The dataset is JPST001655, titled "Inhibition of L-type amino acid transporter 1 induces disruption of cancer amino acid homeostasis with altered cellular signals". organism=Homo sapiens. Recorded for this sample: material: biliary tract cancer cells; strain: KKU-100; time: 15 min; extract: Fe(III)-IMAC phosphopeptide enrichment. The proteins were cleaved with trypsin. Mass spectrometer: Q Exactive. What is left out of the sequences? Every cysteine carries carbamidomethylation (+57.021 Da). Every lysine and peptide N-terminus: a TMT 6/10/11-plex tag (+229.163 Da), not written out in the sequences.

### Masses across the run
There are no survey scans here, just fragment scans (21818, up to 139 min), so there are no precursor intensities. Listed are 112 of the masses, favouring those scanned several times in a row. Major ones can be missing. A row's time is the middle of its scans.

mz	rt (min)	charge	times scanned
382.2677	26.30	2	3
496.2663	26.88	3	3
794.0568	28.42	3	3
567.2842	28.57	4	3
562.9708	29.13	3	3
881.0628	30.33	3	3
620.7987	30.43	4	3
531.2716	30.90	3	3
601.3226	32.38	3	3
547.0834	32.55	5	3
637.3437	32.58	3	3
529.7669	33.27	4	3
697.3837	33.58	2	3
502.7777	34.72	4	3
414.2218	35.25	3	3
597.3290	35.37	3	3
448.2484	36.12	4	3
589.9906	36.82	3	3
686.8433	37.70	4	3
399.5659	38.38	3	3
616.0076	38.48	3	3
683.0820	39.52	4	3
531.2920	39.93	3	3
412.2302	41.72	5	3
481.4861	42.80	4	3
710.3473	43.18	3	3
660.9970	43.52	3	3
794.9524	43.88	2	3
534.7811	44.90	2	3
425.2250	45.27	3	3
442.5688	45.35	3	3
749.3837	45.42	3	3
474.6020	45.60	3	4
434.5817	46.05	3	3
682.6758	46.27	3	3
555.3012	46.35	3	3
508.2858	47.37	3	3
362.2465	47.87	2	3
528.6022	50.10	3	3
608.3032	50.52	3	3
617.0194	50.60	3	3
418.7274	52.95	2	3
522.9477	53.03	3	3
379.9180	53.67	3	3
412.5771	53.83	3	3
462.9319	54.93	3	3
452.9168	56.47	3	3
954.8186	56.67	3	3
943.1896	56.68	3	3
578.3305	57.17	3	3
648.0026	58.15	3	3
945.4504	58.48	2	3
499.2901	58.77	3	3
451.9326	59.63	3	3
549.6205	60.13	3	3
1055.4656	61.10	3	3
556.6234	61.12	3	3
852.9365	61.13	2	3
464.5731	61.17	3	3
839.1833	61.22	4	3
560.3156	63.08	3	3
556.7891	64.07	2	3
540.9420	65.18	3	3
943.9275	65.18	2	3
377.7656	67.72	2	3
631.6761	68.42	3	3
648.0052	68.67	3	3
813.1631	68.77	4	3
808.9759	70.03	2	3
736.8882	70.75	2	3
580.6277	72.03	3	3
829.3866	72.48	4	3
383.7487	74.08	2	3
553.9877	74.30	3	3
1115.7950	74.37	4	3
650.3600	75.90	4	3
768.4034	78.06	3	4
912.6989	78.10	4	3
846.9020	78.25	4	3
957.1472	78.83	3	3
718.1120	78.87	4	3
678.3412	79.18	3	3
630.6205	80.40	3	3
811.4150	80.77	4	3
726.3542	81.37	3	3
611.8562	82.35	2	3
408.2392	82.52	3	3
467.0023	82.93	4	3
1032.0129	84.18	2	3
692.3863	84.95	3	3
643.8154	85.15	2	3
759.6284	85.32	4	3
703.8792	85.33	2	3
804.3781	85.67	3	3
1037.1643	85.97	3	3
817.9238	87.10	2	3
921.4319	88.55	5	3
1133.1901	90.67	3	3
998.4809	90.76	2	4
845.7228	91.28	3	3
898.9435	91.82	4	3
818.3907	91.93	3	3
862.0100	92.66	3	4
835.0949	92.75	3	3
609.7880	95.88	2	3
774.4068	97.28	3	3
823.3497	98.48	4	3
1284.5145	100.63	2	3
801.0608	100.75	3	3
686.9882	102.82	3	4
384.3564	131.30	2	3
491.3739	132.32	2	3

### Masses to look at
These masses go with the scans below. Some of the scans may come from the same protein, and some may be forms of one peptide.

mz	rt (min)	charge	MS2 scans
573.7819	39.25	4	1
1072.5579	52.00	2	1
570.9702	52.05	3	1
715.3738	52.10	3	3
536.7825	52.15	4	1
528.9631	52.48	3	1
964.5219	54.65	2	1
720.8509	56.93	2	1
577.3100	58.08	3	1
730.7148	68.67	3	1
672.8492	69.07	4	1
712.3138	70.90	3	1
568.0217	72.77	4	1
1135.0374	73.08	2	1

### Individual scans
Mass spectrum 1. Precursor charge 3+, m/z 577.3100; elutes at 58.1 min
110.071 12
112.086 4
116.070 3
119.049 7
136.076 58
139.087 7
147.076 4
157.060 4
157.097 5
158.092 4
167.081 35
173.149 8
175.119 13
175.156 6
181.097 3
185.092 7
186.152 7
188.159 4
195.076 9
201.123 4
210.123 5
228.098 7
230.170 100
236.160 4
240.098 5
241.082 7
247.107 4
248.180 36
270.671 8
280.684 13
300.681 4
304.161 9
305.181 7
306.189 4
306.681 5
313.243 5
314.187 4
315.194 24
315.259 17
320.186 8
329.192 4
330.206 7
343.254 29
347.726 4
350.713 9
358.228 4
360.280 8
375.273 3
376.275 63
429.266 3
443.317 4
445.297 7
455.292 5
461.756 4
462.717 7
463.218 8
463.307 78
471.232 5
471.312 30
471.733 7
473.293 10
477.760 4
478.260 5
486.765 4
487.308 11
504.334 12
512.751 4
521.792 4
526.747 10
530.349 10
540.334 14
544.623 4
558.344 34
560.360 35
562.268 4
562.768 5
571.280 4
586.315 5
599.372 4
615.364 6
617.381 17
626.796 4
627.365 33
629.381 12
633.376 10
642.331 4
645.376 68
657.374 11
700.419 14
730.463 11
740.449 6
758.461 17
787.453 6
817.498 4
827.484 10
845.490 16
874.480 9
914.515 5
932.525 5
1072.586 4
ID: IQSSLSSAS[+79.9663]PSK (99%)
Marked peaks: 230.170 is tag ion | 463.307 is y2 | 645.376 is b4 | 376.275 is y1 | 167.081 is internal PS-H2O | 560.360 is y3 | 558.344 is b3 | 627.365 is b4-H2O | 471.312 is b2 | 343.254 is b1 | 315.194 is y4-H3PO4^2 | 758.461 is b5 | 617.381 is a4 | 315.259 is a1 | 845.490 is b6 | 700.419 is y5-H3PO4 | 540.334 is b3-H2O | 280.684 is y3^2 | 629.381 is y4-H3PO4 | 730.463 is a5 | 530.349 is a3 | 827.484 is b6-H2O | 874.480 is y7-H3PO4 | 350.713 is y5-H3PO4^2 | 185.092 is internal PS | 445.297 is y2-H2O | 740.449 is b5-H2O | 787.453 is y6-H3PO4 | 914.515 is b7-H2O | 932.525 is b7 | 157.097 is internal PS-CO | 443.317 is a2 | 201.123 is internal SL | 1072.586 is b9-H3PO4 | 817.498 is a6

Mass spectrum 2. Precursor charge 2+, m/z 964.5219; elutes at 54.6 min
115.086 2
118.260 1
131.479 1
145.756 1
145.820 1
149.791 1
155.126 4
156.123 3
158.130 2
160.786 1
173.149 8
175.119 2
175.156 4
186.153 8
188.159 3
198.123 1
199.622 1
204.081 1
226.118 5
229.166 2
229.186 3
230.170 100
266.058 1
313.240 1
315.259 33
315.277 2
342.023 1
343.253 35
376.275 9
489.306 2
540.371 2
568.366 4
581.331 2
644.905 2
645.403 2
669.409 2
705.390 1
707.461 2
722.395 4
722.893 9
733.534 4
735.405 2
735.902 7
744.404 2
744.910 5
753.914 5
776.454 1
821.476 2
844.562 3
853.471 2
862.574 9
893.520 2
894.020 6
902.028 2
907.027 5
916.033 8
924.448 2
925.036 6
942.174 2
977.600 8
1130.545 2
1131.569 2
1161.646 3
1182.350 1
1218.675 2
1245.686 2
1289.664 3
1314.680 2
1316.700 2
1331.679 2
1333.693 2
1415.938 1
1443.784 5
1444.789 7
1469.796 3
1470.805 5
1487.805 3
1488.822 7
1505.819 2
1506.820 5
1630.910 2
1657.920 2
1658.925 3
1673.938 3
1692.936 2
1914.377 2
ID: LPQTS[+79.9663]DDEKK (99%)
Marked peaks: 230.170 is tag ion | 343.253 is b1 | 315.259 is a1 | 376.275 is y1 | 862.574 is y3 | 977.600 is y4 | 733.534 is y2 | 568.366 is b3 | 844.562 is y3-H2O | 1161.646 is y6-H3PO4 | 1487.805 is y9-H3PO4 | 540.371 is a3 | 744.404 is y9-H3PO4^2 | 669.409 is b4 | 581.331 is y6-H3PO4^2

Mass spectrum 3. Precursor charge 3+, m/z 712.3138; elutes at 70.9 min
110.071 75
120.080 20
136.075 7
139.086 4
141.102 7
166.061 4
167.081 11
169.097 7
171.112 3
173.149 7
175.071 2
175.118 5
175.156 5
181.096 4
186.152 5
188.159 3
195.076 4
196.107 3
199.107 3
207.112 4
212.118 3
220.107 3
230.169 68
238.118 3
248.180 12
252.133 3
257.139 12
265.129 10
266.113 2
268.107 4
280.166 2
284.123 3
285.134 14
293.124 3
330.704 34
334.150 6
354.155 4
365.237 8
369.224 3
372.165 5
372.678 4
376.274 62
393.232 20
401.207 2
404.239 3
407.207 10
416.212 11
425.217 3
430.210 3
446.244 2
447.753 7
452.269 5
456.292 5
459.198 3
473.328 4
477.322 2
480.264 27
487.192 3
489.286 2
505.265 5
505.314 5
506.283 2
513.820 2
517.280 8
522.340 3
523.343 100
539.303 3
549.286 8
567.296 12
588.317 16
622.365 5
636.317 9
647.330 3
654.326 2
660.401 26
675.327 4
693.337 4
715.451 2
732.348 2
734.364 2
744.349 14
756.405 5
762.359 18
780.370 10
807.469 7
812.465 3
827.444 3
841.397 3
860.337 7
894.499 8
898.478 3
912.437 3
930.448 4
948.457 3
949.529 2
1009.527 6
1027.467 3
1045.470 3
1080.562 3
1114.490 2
ID: YSSS[+79.9663]GS[+79.9663]PANSFHFK picked at isotope +1 (50%); alternatively YSSSGS[+79.9663]PANS[+79.9663]FHFK picked at isotope +1 (15%); alternatively YSS[+79.9663]SGS[+79.9663]PANSFHFK picked at isotope +1 (10%); alternatively YSS[+79.9663]S[+79.9663]GSPAN[+0.9840]SFHFK (5%)
Marked peaks for the leading candidate: 523.343 is y2 | 110.071 is immonium H | 230.169 is tag ion | 376.274 is y1 | 330.704 is y3^2 | 480.264 is b2 | 660.401 is y3 | 120.080 is immonium F | 393.232 is b1 | 285.134 is internal FH | 567.296 is b3 | 257.139 is internal FH-CO | 636.317 is b4-H3PO4 | 365.237 is a1 | 894.499 is y5 | 549.286 is b3-H2O | 807.469 is y4 | 447.753 is y5^2 | 141.102 is internal PA-CO | 136.075 is immonium Y | 169.097 is internal PA | 860.337 is b6-H3PO4 | 372.165 is internal SFH | 452.269 is a2 | 693.337 is b5-H3PO4 | 354.155 is internal SFH-H2O | 539.303 is a3 | 404.239 is y4^2 | 175.071 is internal SS

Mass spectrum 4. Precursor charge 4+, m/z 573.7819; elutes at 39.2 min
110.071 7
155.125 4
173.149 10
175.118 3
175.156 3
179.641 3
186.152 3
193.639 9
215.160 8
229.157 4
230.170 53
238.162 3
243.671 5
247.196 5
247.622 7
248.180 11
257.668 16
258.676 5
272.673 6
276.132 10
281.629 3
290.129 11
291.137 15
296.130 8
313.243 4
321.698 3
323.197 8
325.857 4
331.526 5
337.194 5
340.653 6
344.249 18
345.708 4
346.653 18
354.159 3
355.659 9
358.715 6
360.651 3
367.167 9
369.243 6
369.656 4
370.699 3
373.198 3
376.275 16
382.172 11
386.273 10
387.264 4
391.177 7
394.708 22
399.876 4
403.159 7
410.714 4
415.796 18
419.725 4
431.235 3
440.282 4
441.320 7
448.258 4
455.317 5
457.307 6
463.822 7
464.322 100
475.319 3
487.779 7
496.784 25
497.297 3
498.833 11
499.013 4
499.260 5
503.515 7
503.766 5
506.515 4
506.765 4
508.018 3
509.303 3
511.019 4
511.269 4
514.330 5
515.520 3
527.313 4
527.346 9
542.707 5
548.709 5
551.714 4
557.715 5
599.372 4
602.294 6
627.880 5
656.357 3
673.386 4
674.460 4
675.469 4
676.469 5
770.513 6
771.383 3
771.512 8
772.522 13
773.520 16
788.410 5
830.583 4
ID: RASEM[+15.9949]AS[+79.9663]EKEY[+79.9663]K (90%)
Marked peaks: 230.170 is tag ion | 376.275 is y1 | 386.273 is b1 | 193.639 is b1^2 | 457.307 is b2 | 272.673 is b3^2 | 337.194 is b4^2 | 788.410 is b10-H3PO4^2 | 229.157 is b2^2 | 440.282 is b2-NH3 | 527.313 is b3-NH3 | 410.714 is b5^2 | 673.386 is b4 | 656.357 is b4-NH3

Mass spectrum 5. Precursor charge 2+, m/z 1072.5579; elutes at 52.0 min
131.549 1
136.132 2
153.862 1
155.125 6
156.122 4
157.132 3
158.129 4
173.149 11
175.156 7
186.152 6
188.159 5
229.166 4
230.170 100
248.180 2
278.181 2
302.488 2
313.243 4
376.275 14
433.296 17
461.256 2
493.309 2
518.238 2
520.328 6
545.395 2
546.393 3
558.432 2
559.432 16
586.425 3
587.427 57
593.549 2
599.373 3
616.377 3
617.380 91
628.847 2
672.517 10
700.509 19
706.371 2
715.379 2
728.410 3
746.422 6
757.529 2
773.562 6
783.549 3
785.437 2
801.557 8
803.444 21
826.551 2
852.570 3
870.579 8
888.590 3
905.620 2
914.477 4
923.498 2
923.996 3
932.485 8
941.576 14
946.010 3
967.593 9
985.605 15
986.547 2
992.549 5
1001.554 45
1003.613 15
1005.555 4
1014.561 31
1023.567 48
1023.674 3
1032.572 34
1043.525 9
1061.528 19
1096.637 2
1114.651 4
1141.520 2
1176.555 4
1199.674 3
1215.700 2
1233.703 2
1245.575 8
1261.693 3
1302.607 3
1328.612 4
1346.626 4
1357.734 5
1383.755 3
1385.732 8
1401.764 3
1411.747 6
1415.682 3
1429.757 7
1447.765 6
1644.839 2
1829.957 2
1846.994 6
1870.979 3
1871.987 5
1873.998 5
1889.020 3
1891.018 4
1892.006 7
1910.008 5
ID: KLTS[+79.9663]DEEGEPSGK (99%)
Marked peaks: 230.170 is tag ion | 617.380 is y4 | 587.427 is b1 | 1023.567 is prec-H3PO4^2 | 803.444 is y6 | 700.509 is b2 | 1061.528 is y8 | 433.296 is y2 | 559.432 is a1 | 985.605 is b5-H3PO4 | 376.275 is y1 | 672.517 is a2 | 1043.525 is y8-H2O | 801.557 is b3 | 932.485 is y7 | 1245.575 is y10-H3PO4 | 870.579 is b4-H3PO4 | 1429.757 is b9-H3PO4 | 520.328 is y3 | 773.562 is a3 | 746.422 is y5 | 1346.626 is y11-H3PO4 | 1176.555 is y9 | 914.477 is y7-H2O | 1114.651 is b6-H3PO4 | 728.410 is y5-H2O | 599.373 is y4-H2O | 783.549 is b3-H2O | 715.379 is b9-H3PO4^2 | 785.437 is y6-H2O

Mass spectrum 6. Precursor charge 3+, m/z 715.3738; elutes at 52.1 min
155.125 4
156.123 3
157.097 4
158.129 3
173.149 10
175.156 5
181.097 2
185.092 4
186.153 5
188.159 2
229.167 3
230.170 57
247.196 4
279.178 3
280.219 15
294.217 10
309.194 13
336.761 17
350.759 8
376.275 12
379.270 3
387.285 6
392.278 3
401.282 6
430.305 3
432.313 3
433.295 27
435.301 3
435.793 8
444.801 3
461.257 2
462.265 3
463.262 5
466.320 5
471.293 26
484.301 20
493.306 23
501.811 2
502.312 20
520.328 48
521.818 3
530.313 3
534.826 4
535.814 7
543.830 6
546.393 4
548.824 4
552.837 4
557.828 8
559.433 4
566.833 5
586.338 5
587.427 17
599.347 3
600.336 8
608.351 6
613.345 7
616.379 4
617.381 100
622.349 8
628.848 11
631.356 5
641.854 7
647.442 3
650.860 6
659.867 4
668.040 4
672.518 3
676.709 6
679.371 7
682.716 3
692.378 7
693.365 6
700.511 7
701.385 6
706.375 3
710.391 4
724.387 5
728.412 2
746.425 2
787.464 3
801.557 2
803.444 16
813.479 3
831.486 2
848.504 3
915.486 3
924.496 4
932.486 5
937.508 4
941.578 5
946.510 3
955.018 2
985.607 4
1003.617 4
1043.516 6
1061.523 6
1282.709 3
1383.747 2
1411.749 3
The same neutral mass as scan 5, in a different charge state and at about the same time. The peaks in common include scan 5's y1, y2, y3, y4, y5, y6, y7 and y8.
ID: KLTS[+79.9663]DEEGEPSGK (95%)
Marked peaks: 617.381 is y4 | 230.170 is tag ion | 520.328 is y3 | 433.295 is y2 | 493.306 is b5-H3PO4^2 | 502.312 is y3-H2O | 587.427 is b1 | 803.444 is y6 | 309.194 is y4^2 | 376.275 is y1 | 294.217 is b1^2 | 435.793 is b4-H3PO4^2 | 350.759 is b2^2 | 622.349 is b7-H3PO4^2 | 557.828 is b6-H3PO4^2 | 700.511 is b2 | 401.282 is b3^2 | 1043.516 is y8-H2O | 650.860 is b8-H3PO4^2 | 1061.523 is y8 | 932.486 is y7 | 559.433 is a1 | 157.097 is internal PS-CO | 985.607 is b5-H3PO4 | 185.092 is internal PS | 682.716 is prec-H3PO4^3 | 392.278 is b3-H2O^2 | 672.518 is a2 | 728.412 is y5-H2O | 801.557 is b3 | 746.425 is y5

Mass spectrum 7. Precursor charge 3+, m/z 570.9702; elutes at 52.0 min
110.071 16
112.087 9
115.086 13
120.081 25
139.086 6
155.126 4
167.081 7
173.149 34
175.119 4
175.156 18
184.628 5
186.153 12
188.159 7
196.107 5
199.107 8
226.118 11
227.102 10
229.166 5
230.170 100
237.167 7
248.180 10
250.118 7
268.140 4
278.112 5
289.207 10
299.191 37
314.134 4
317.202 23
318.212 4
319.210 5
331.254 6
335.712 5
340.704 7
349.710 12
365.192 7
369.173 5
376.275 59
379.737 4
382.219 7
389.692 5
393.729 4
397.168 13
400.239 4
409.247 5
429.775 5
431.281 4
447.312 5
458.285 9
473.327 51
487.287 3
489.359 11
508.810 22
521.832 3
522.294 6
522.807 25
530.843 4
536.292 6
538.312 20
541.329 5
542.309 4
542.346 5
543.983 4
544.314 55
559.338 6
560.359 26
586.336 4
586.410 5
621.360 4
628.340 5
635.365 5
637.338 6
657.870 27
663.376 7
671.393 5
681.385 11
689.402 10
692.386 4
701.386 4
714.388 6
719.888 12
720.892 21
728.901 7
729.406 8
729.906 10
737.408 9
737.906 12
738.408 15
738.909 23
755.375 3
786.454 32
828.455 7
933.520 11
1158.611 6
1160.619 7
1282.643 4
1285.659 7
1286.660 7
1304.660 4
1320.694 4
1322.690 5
ID: S[+79.9663]PQRFPESPK (99%)
Marked peaks: 230.170 is tag ion | 376.275 is y1 | 473.327 is y2 | 786.454 is y5 | 657.870 is y9^2 | 560.359 is y3 | 120.081 is immonium F | 538.312 is prec-H3PO4^3 | 397.168 is b1 | 933.520 is y6 | 689.402 is y4 | 112.087 is immonium R-NH3 | 340.704 is b4-H3PO4^2 | 382.219 is internal PQR | 237.167 is y2^2 | 369.173 is a1 | 389.692 is b4^2 | 542.346 is y3-H2O | 671.393 is y4-H2O | 314.134 is internal PES | 393.729 is y5^2

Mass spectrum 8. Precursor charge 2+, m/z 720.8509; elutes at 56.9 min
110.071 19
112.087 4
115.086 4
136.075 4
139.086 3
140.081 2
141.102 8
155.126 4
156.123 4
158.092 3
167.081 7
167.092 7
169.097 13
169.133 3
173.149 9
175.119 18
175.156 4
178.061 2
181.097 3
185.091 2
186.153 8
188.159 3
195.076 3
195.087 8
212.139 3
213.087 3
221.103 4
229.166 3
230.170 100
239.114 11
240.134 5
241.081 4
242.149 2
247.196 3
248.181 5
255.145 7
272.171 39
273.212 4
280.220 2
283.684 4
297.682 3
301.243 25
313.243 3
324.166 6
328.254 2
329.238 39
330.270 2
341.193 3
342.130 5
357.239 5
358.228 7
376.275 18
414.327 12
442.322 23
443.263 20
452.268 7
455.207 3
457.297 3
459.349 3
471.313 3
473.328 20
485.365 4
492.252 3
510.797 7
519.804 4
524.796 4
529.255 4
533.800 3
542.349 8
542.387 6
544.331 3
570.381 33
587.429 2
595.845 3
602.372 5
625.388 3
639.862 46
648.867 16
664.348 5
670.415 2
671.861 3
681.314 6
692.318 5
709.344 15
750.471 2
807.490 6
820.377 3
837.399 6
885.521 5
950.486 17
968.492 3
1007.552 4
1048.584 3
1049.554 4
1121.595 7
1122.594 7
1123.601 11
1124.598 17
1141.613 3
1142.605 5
ID: VIQPM[+15.9949]GMS[+79.9663]PR (95%)
Marked peaks: 230.170 is tag ion | 272.171 is y2 | 329.238 is b1 | 570.381 is b3 | 301.243 is a1 | 442.322 is b2 | 175.119 is y1 | 414.327 is a2 | 255.145 is y2-NH3 | 542.387 is a3 | 807.490 is b6-CH4SO | 529.255 is y5-H3PO4 | 112.087 is immonium R-NH3 | 341.193 is y3-H3PO4 | 671.861 is prec-H3PO4^2 | 158.092 is y1-NH3 | 750.471 is b5-CH4SO

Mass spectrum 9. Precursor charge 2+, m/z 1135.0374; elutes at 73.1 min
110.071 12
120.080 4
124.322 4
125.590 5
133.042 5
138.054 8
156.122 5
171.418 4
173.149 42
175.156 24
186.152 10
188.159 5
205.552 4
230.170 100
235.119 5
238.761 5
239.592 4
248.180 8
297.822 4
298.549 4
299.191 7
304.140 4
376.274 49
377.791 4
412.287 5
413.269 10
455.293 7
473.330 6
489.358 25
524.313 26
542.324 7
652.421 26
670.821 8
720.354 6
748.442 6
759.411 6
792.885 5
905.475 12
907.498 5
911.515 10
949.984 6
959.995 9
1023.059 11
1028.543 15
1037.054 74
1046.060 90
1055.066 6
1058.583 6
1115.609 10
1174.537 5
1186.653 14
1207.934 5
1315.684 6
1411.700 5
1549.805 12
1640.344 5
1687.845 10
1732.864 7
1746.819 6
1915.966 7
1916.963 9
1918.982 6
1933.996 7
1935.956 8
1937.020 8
ID: S[+79.9663]RS[+79.9663]PHEAGFCVYLK (99%)
Marked peaks: 230.170 is tag ion | 376.274 is y1 | 652.421 is y3 | 489.358 is y2 | 1186.653 is y8 | 1549.805 is y11 | 110.071 is immonium H | 1115.609 is y7 | 911.515 is y5 | 455.293 is b2-H3PO4 | 1315.684 is y9 | 1058.583 is y6 | 133.042 is immonium C(cam) | 120.080 is immonium F

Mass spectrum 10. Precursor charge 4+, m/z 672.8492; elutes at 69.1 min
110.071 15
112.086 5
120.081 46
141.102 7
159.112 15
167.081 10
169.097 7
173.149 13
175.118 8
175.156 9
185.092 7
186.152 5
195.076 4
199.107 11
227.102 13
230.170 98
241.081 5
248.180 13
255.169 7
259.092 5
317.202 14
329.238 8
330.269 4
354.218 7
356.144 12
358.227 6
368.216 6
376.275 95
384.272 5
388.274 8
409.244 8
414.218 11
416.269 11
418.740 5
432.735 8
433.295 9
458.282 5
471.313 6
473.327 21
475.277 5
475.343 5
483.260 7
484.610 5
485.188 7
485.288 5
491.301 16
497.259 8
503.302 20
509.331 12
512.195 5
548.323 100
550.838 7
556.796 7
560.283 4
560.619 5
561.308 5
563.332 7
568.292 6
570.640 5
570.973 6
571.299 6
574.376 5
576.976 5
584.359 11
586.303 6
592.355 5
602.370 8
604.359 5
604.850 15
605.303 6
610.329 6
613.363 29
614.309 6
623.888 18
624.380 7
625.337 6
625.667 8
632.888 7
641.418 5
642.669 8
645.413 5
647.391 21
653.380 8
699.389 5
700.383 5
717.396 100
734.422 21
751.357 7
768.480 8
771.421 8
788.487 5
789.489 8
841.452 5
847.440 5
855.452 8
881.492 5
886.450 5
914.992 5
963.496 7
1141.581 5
ID: SVSVDIRRT[+79.9663]PEEEFSVGDK (99%)
Marked peaks: 717.396 is b5 | 548.323 is y3 | 230.170 is tag ion | 376.275 is y1 | 120.081 is immonium F | 613.363 is b9-H3PO4^2 | 647.391 is y4 | 734.422 is y5 | 503.302 is b3 | 491.301 is y2 | 317.202 is b1 | 227.102 is internal PE | 356.144 is internal PEE | 416.269 is b2 | 584.359 is b4-H2O | 199.107 is internal PE-CO | 602.370 is b4 | 388.274 is a2 | 432.735 is y6-NH3^2 | 497.259 is y7-NH3^2 | 855.452 is b13-H3PO4^2 | 485.188 is internal PEEE | 563.332 is b8-NH3^2 | 259.092 is internal EE | 881.492 is y6 | 574.376 is a4 | 241.081 is internal EE-H2O | 485.288 is b3-H2O | 560.619 is b12^3 13C | 112.086 is immonium R-NH3 | 699.389 is b5-H2O | 560.283 is b12^3

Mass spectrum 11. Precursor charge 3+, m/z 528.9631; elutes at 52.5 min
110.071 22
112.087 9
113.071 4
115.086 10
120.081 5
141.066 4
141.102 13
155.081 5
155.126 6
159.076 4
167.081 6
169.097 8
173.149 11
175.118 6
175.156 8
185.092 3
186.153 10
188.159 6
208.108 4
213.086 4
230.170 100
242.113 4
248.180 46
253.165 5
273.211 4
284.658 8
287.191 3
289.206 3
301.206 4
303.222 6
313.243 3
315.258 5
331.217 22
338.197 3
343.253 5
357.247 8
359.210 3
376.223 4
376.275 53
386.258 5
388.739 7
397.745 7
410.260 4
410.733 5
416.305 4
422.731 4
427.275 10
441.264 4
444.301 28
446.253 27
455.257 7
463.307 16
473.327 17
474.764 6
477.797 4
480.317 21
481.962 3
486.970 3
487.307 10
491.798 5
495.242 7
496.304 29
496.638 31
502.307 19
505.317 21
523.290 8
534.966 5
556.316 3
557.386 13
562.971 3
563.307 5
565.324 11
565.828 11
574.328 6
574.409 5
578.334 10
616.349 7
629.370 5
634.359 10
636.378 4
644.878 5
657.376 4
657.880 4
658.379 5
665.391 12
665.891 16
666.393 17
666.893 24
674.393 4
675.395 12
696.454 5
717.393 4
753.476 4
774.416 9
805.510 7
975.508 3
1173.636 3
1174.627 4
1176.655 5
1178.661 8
ID: TILRGT[+79.9663]EEK (99%)
Marked peaks: 230.170 is tag ion | 376.275 is y1 | 496.638 is prec-H3PO4^3 13C | 496.304 is prec-H3PO4^3 | 444.301 is b2 | 331.217 is b1 | 505.317 is y2 | 557.386 is b3 | 427.275 is b6-H3PO4^2 | 487.307 is y2-H2O | 634.359 is y3 | 112.087 is immonium R-NH3 | 774.416 is y5-H3PO4 | 523.290 is prec-NH3^3 | 357.247 is b4^2 | 616.349 is y3-H2O | 303.222 is a1 | 253.165 is y2^2 | 491.798 is b7-H3PO4^2 | 696.454 is b4-NH3 | 416.305 is a2 | 753.476 is b5-NH3 | 717.393 is y4-H3PO4 | 556.316 is b8-H3PO4^2

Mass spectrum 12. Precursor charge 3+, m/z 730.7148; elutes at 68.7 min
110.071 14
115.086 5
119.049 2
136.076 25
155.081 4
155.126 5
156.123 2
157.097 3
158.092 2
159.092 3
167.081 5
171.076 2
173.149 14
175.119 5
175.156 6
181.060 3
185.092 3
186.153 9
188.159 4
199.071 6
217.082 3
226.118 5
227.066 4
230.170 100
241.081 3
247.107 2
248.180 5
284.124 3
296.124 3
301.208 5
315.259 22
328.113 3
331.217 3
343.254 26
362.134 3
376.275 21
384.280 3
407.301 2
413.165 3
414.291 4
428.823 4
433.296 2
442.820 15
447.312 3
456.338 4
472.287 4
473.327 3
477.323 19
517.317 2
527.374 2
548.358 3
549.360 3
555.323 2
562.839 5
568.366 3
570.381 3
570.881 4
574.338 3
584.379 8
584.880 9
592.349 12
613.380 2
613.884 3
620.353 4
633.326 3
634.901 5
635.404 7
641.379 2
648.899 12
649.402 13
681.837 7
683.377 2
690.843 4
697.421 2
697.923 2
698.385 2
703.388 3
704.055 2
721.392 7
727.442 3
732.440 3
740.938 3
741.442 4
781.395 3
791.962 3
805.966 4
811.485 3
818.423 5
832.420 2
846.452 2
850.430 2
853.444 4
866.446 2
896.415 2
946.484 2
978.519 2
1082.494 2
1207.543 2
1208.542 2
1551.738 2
ID: LPQT[+79.9663]SDDEKKDF (30%); alternatively LPQTS[+79.9663]DDEKKDF (25%)
Marked peaks for the leading candidate: 230.170 is tag ion | 343.254 is b1 | 315.259 is a1 | 562.839 is y5^2 | 620.353 is y6^2 | 568.366 is b3

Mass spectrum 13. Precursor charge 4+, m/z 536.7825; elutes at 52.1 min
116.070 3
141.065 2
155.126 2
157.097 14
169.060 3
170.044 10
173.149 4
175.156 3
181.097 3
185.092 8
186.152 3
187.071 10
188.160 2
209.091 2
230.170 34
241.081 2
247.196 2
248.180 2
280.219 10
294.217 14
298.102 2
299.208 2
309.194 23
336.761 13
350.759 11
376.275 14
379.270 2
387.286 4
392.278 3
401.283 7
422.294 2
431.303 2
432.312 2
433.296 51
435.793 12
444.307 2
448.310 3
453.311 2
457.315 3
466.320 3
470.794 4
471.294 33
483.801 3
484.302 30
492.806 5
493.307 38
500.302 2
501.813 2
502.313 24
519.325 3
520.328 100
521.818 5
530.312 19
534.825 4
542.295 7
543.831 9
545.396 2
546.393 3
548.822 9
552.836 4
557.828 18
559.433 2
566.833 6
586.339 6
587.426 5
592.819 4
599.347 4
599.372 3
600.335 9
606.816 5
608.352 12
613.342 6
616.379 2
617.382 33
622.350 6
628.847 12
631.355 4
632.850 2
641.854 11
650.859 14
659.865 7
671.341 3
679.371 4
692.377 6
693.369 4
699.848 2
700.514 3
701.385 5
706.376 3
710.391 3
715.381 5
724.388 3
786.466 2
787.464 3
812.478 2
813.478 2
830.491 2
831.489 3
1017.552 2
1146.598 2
The same neutral mass as scan 5, at another charge and at about the same time. Recurring here: that scan's b1, b2, y1, y2, y3 and y4.
ID: KLTS[+79.9663]DEEGEPSGK (65%); alternatively KLT[+79.9663]SDEEGEPSGK (30%)
Marked peaks for the leading candidate: 520.328 is y3 | 433.296 is y2 | 493.307 is b5-H3PO4^2 | 230.170 is tag ion | 617.382 is y4 | 502.313 is y3-H2O | 309.194 is y4^2 | 557.828 is b6-H3PO4^2 | 157.097 is internal PS-CO | 294.217 is b1^2 | 650.859 is b8-H3PO4^2 | 376.275 is y1 | 435.793 is b4-H3PO4^2 | 350.759 is b2^2 | 187.071 is internal EG | 185.092 is internal PS | 542.295 is b5^2 | 401.283 is b3^2 | 622.350 is b7-H3PO4^2 | 715.381 is b9-H3PO4^2 | 587.426 is b1 | 606.816 is b6^2 | 169.060 is internal EG-H2O | 700.514 is b2 | 599.372 is y4-H2O | 671.341 is b7^2 | 392.278 is b3-H2O^2 | 699.848 is b8^2 | 559.433 is a1

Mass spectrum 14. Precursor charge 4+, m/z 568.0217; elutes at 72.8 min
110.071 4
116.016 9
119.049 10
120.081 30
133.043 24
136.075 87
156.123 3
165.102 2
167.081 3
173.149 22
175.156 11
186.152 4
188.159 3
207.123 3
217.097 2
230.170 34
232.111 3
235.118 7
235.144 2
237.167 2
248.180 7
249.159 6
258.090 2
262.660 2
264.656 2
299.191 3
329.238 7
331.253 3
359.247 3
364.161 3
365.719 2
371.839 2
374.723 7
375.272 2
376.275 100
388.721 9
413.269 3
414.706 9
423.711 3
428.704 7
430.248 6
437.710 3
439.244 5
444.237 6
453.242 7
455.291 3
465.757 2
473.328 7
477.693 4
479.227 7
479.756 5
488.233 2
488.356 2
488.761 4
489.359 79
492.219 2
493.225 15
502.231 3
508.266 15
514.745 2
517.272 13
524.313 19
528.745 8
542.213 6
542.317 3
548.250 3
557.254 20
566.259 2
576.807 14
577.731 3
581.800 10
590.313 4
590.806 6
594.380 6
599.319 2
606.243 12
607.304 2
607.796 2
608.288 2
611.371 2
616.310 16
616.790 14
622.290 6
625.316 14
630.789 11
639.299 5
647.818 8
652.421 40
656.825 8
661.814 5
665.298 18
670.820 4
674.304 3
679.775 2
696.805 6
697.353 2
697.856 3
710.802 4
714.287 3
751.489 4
Same neutral mass as scan 9, at another charge and at about the same time. Recurring here: scan 9's y1, y2 and y3.
ID: S[+79.9663]RS[+79.9663]PHEAGFCVYLK (99%)
Marked peaks: 376.275 is y1 | 136.075 is immonium Y | 489.359 is y2 | 652.421 is y3 | 230.170 is tag ion | 120.081 is immonium F | 133.043 is immonium C(cam) | 557.254 is b8-H3PO4^2 | 493.225 is b6-H3PO4^2 | 517.272 is y11^3 | 606.243 is b8^2 | 630.789 is b9-H3PO4^2 | 528.745 is b7-H3PO4^2 | 235.118 is internal PH | 428.704 is b5-H3PO4^2 | 622.290 is b3-H3PO4 | 542.213 is b6^2 | 751.489 is y4 | 110.071 is immonium H | 710.802 is b10-H3PO4^2 | 477.693 is b5^2 | 577.731 is b7^2 | 359.247 is y1-NH3 | 207.123 is internal PH-CO | 364.161 is internal PHE | 455.291 is b2-H3PO4 | 492.219 is internal PHEAG | 679.775 is b9^2

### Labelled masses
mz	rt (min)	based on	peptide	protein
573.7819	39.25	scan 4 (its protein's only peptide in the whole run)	RASEM[+15.9949]AS[+79.9663]EKEY[+79.9663]K	NEBL (rests on one peptide)
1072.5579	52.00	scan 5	KLTS[+79.9663]DEEGEPSGK	LEO1
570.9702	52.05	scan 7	S[+79.9663]PQRFPESPK	ANKRD11
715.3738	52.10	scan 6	KLTS[+79.9663]DEEGEPSGK	LEO1
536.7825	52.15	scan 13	KLTS[+79.9663]DEEGEPSGK (site uncertain)	LEO1
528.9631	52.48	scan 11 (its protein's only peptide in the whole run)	TILRGT[+79.9663]EEK	EEF2K (rests on one peptide)
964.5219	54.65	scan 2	LPQTS[+79.9663]DDEKK	SLIRP
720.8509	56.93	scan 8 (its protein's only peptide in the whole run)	VIQPM[+15.9949]GMS[+79.9663]PR	RIC8A (rests on one peptide)
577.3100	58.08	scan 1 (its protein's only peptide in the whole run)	IQSSLSSAS[+79.9663]PSK	OBI1 (rests on one peptide)
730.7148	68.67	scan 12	LPQT[+79.9663]SDDEKKDF (only a guess)	SLIRP, if the peptide is right
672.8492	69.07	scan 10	SVSVDIRRT[+79.9663]PEEEFSVGDK	ANKRD11
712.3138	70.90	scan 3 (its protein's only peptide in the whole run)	YSSS[+79.9663]GS[+79.9663]PANSFHFK picked at isotope +1 (modification uncertain)	EEF2K (rests on one peptide)
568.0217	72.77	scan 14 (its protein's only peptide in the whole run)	S[+79.9663]RS[+79.9663]PHEAGFCVYLK	RBM12 (rests on one peptide)
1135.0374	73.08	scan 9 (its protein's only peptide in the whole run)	S[+79.9663]RS[+79.9663]PHEAGFCVYLK	RBM12 (rests on one peptide)

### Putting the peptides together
- Scans 3 and 11: 2 peptides of Eukaryotic elongation factor 2 kinase (EEF2K, O00418). These scans cover residues 69-82 and 348-356 of its 725 residues.
- Scans 7 and 10: 2 peptides of Ankyrin repeat domain-containing protein 11 (ANKRD11, Q6UB99). These scans cover residues 1790-1808 and 1983-1992 of its 2663 residues.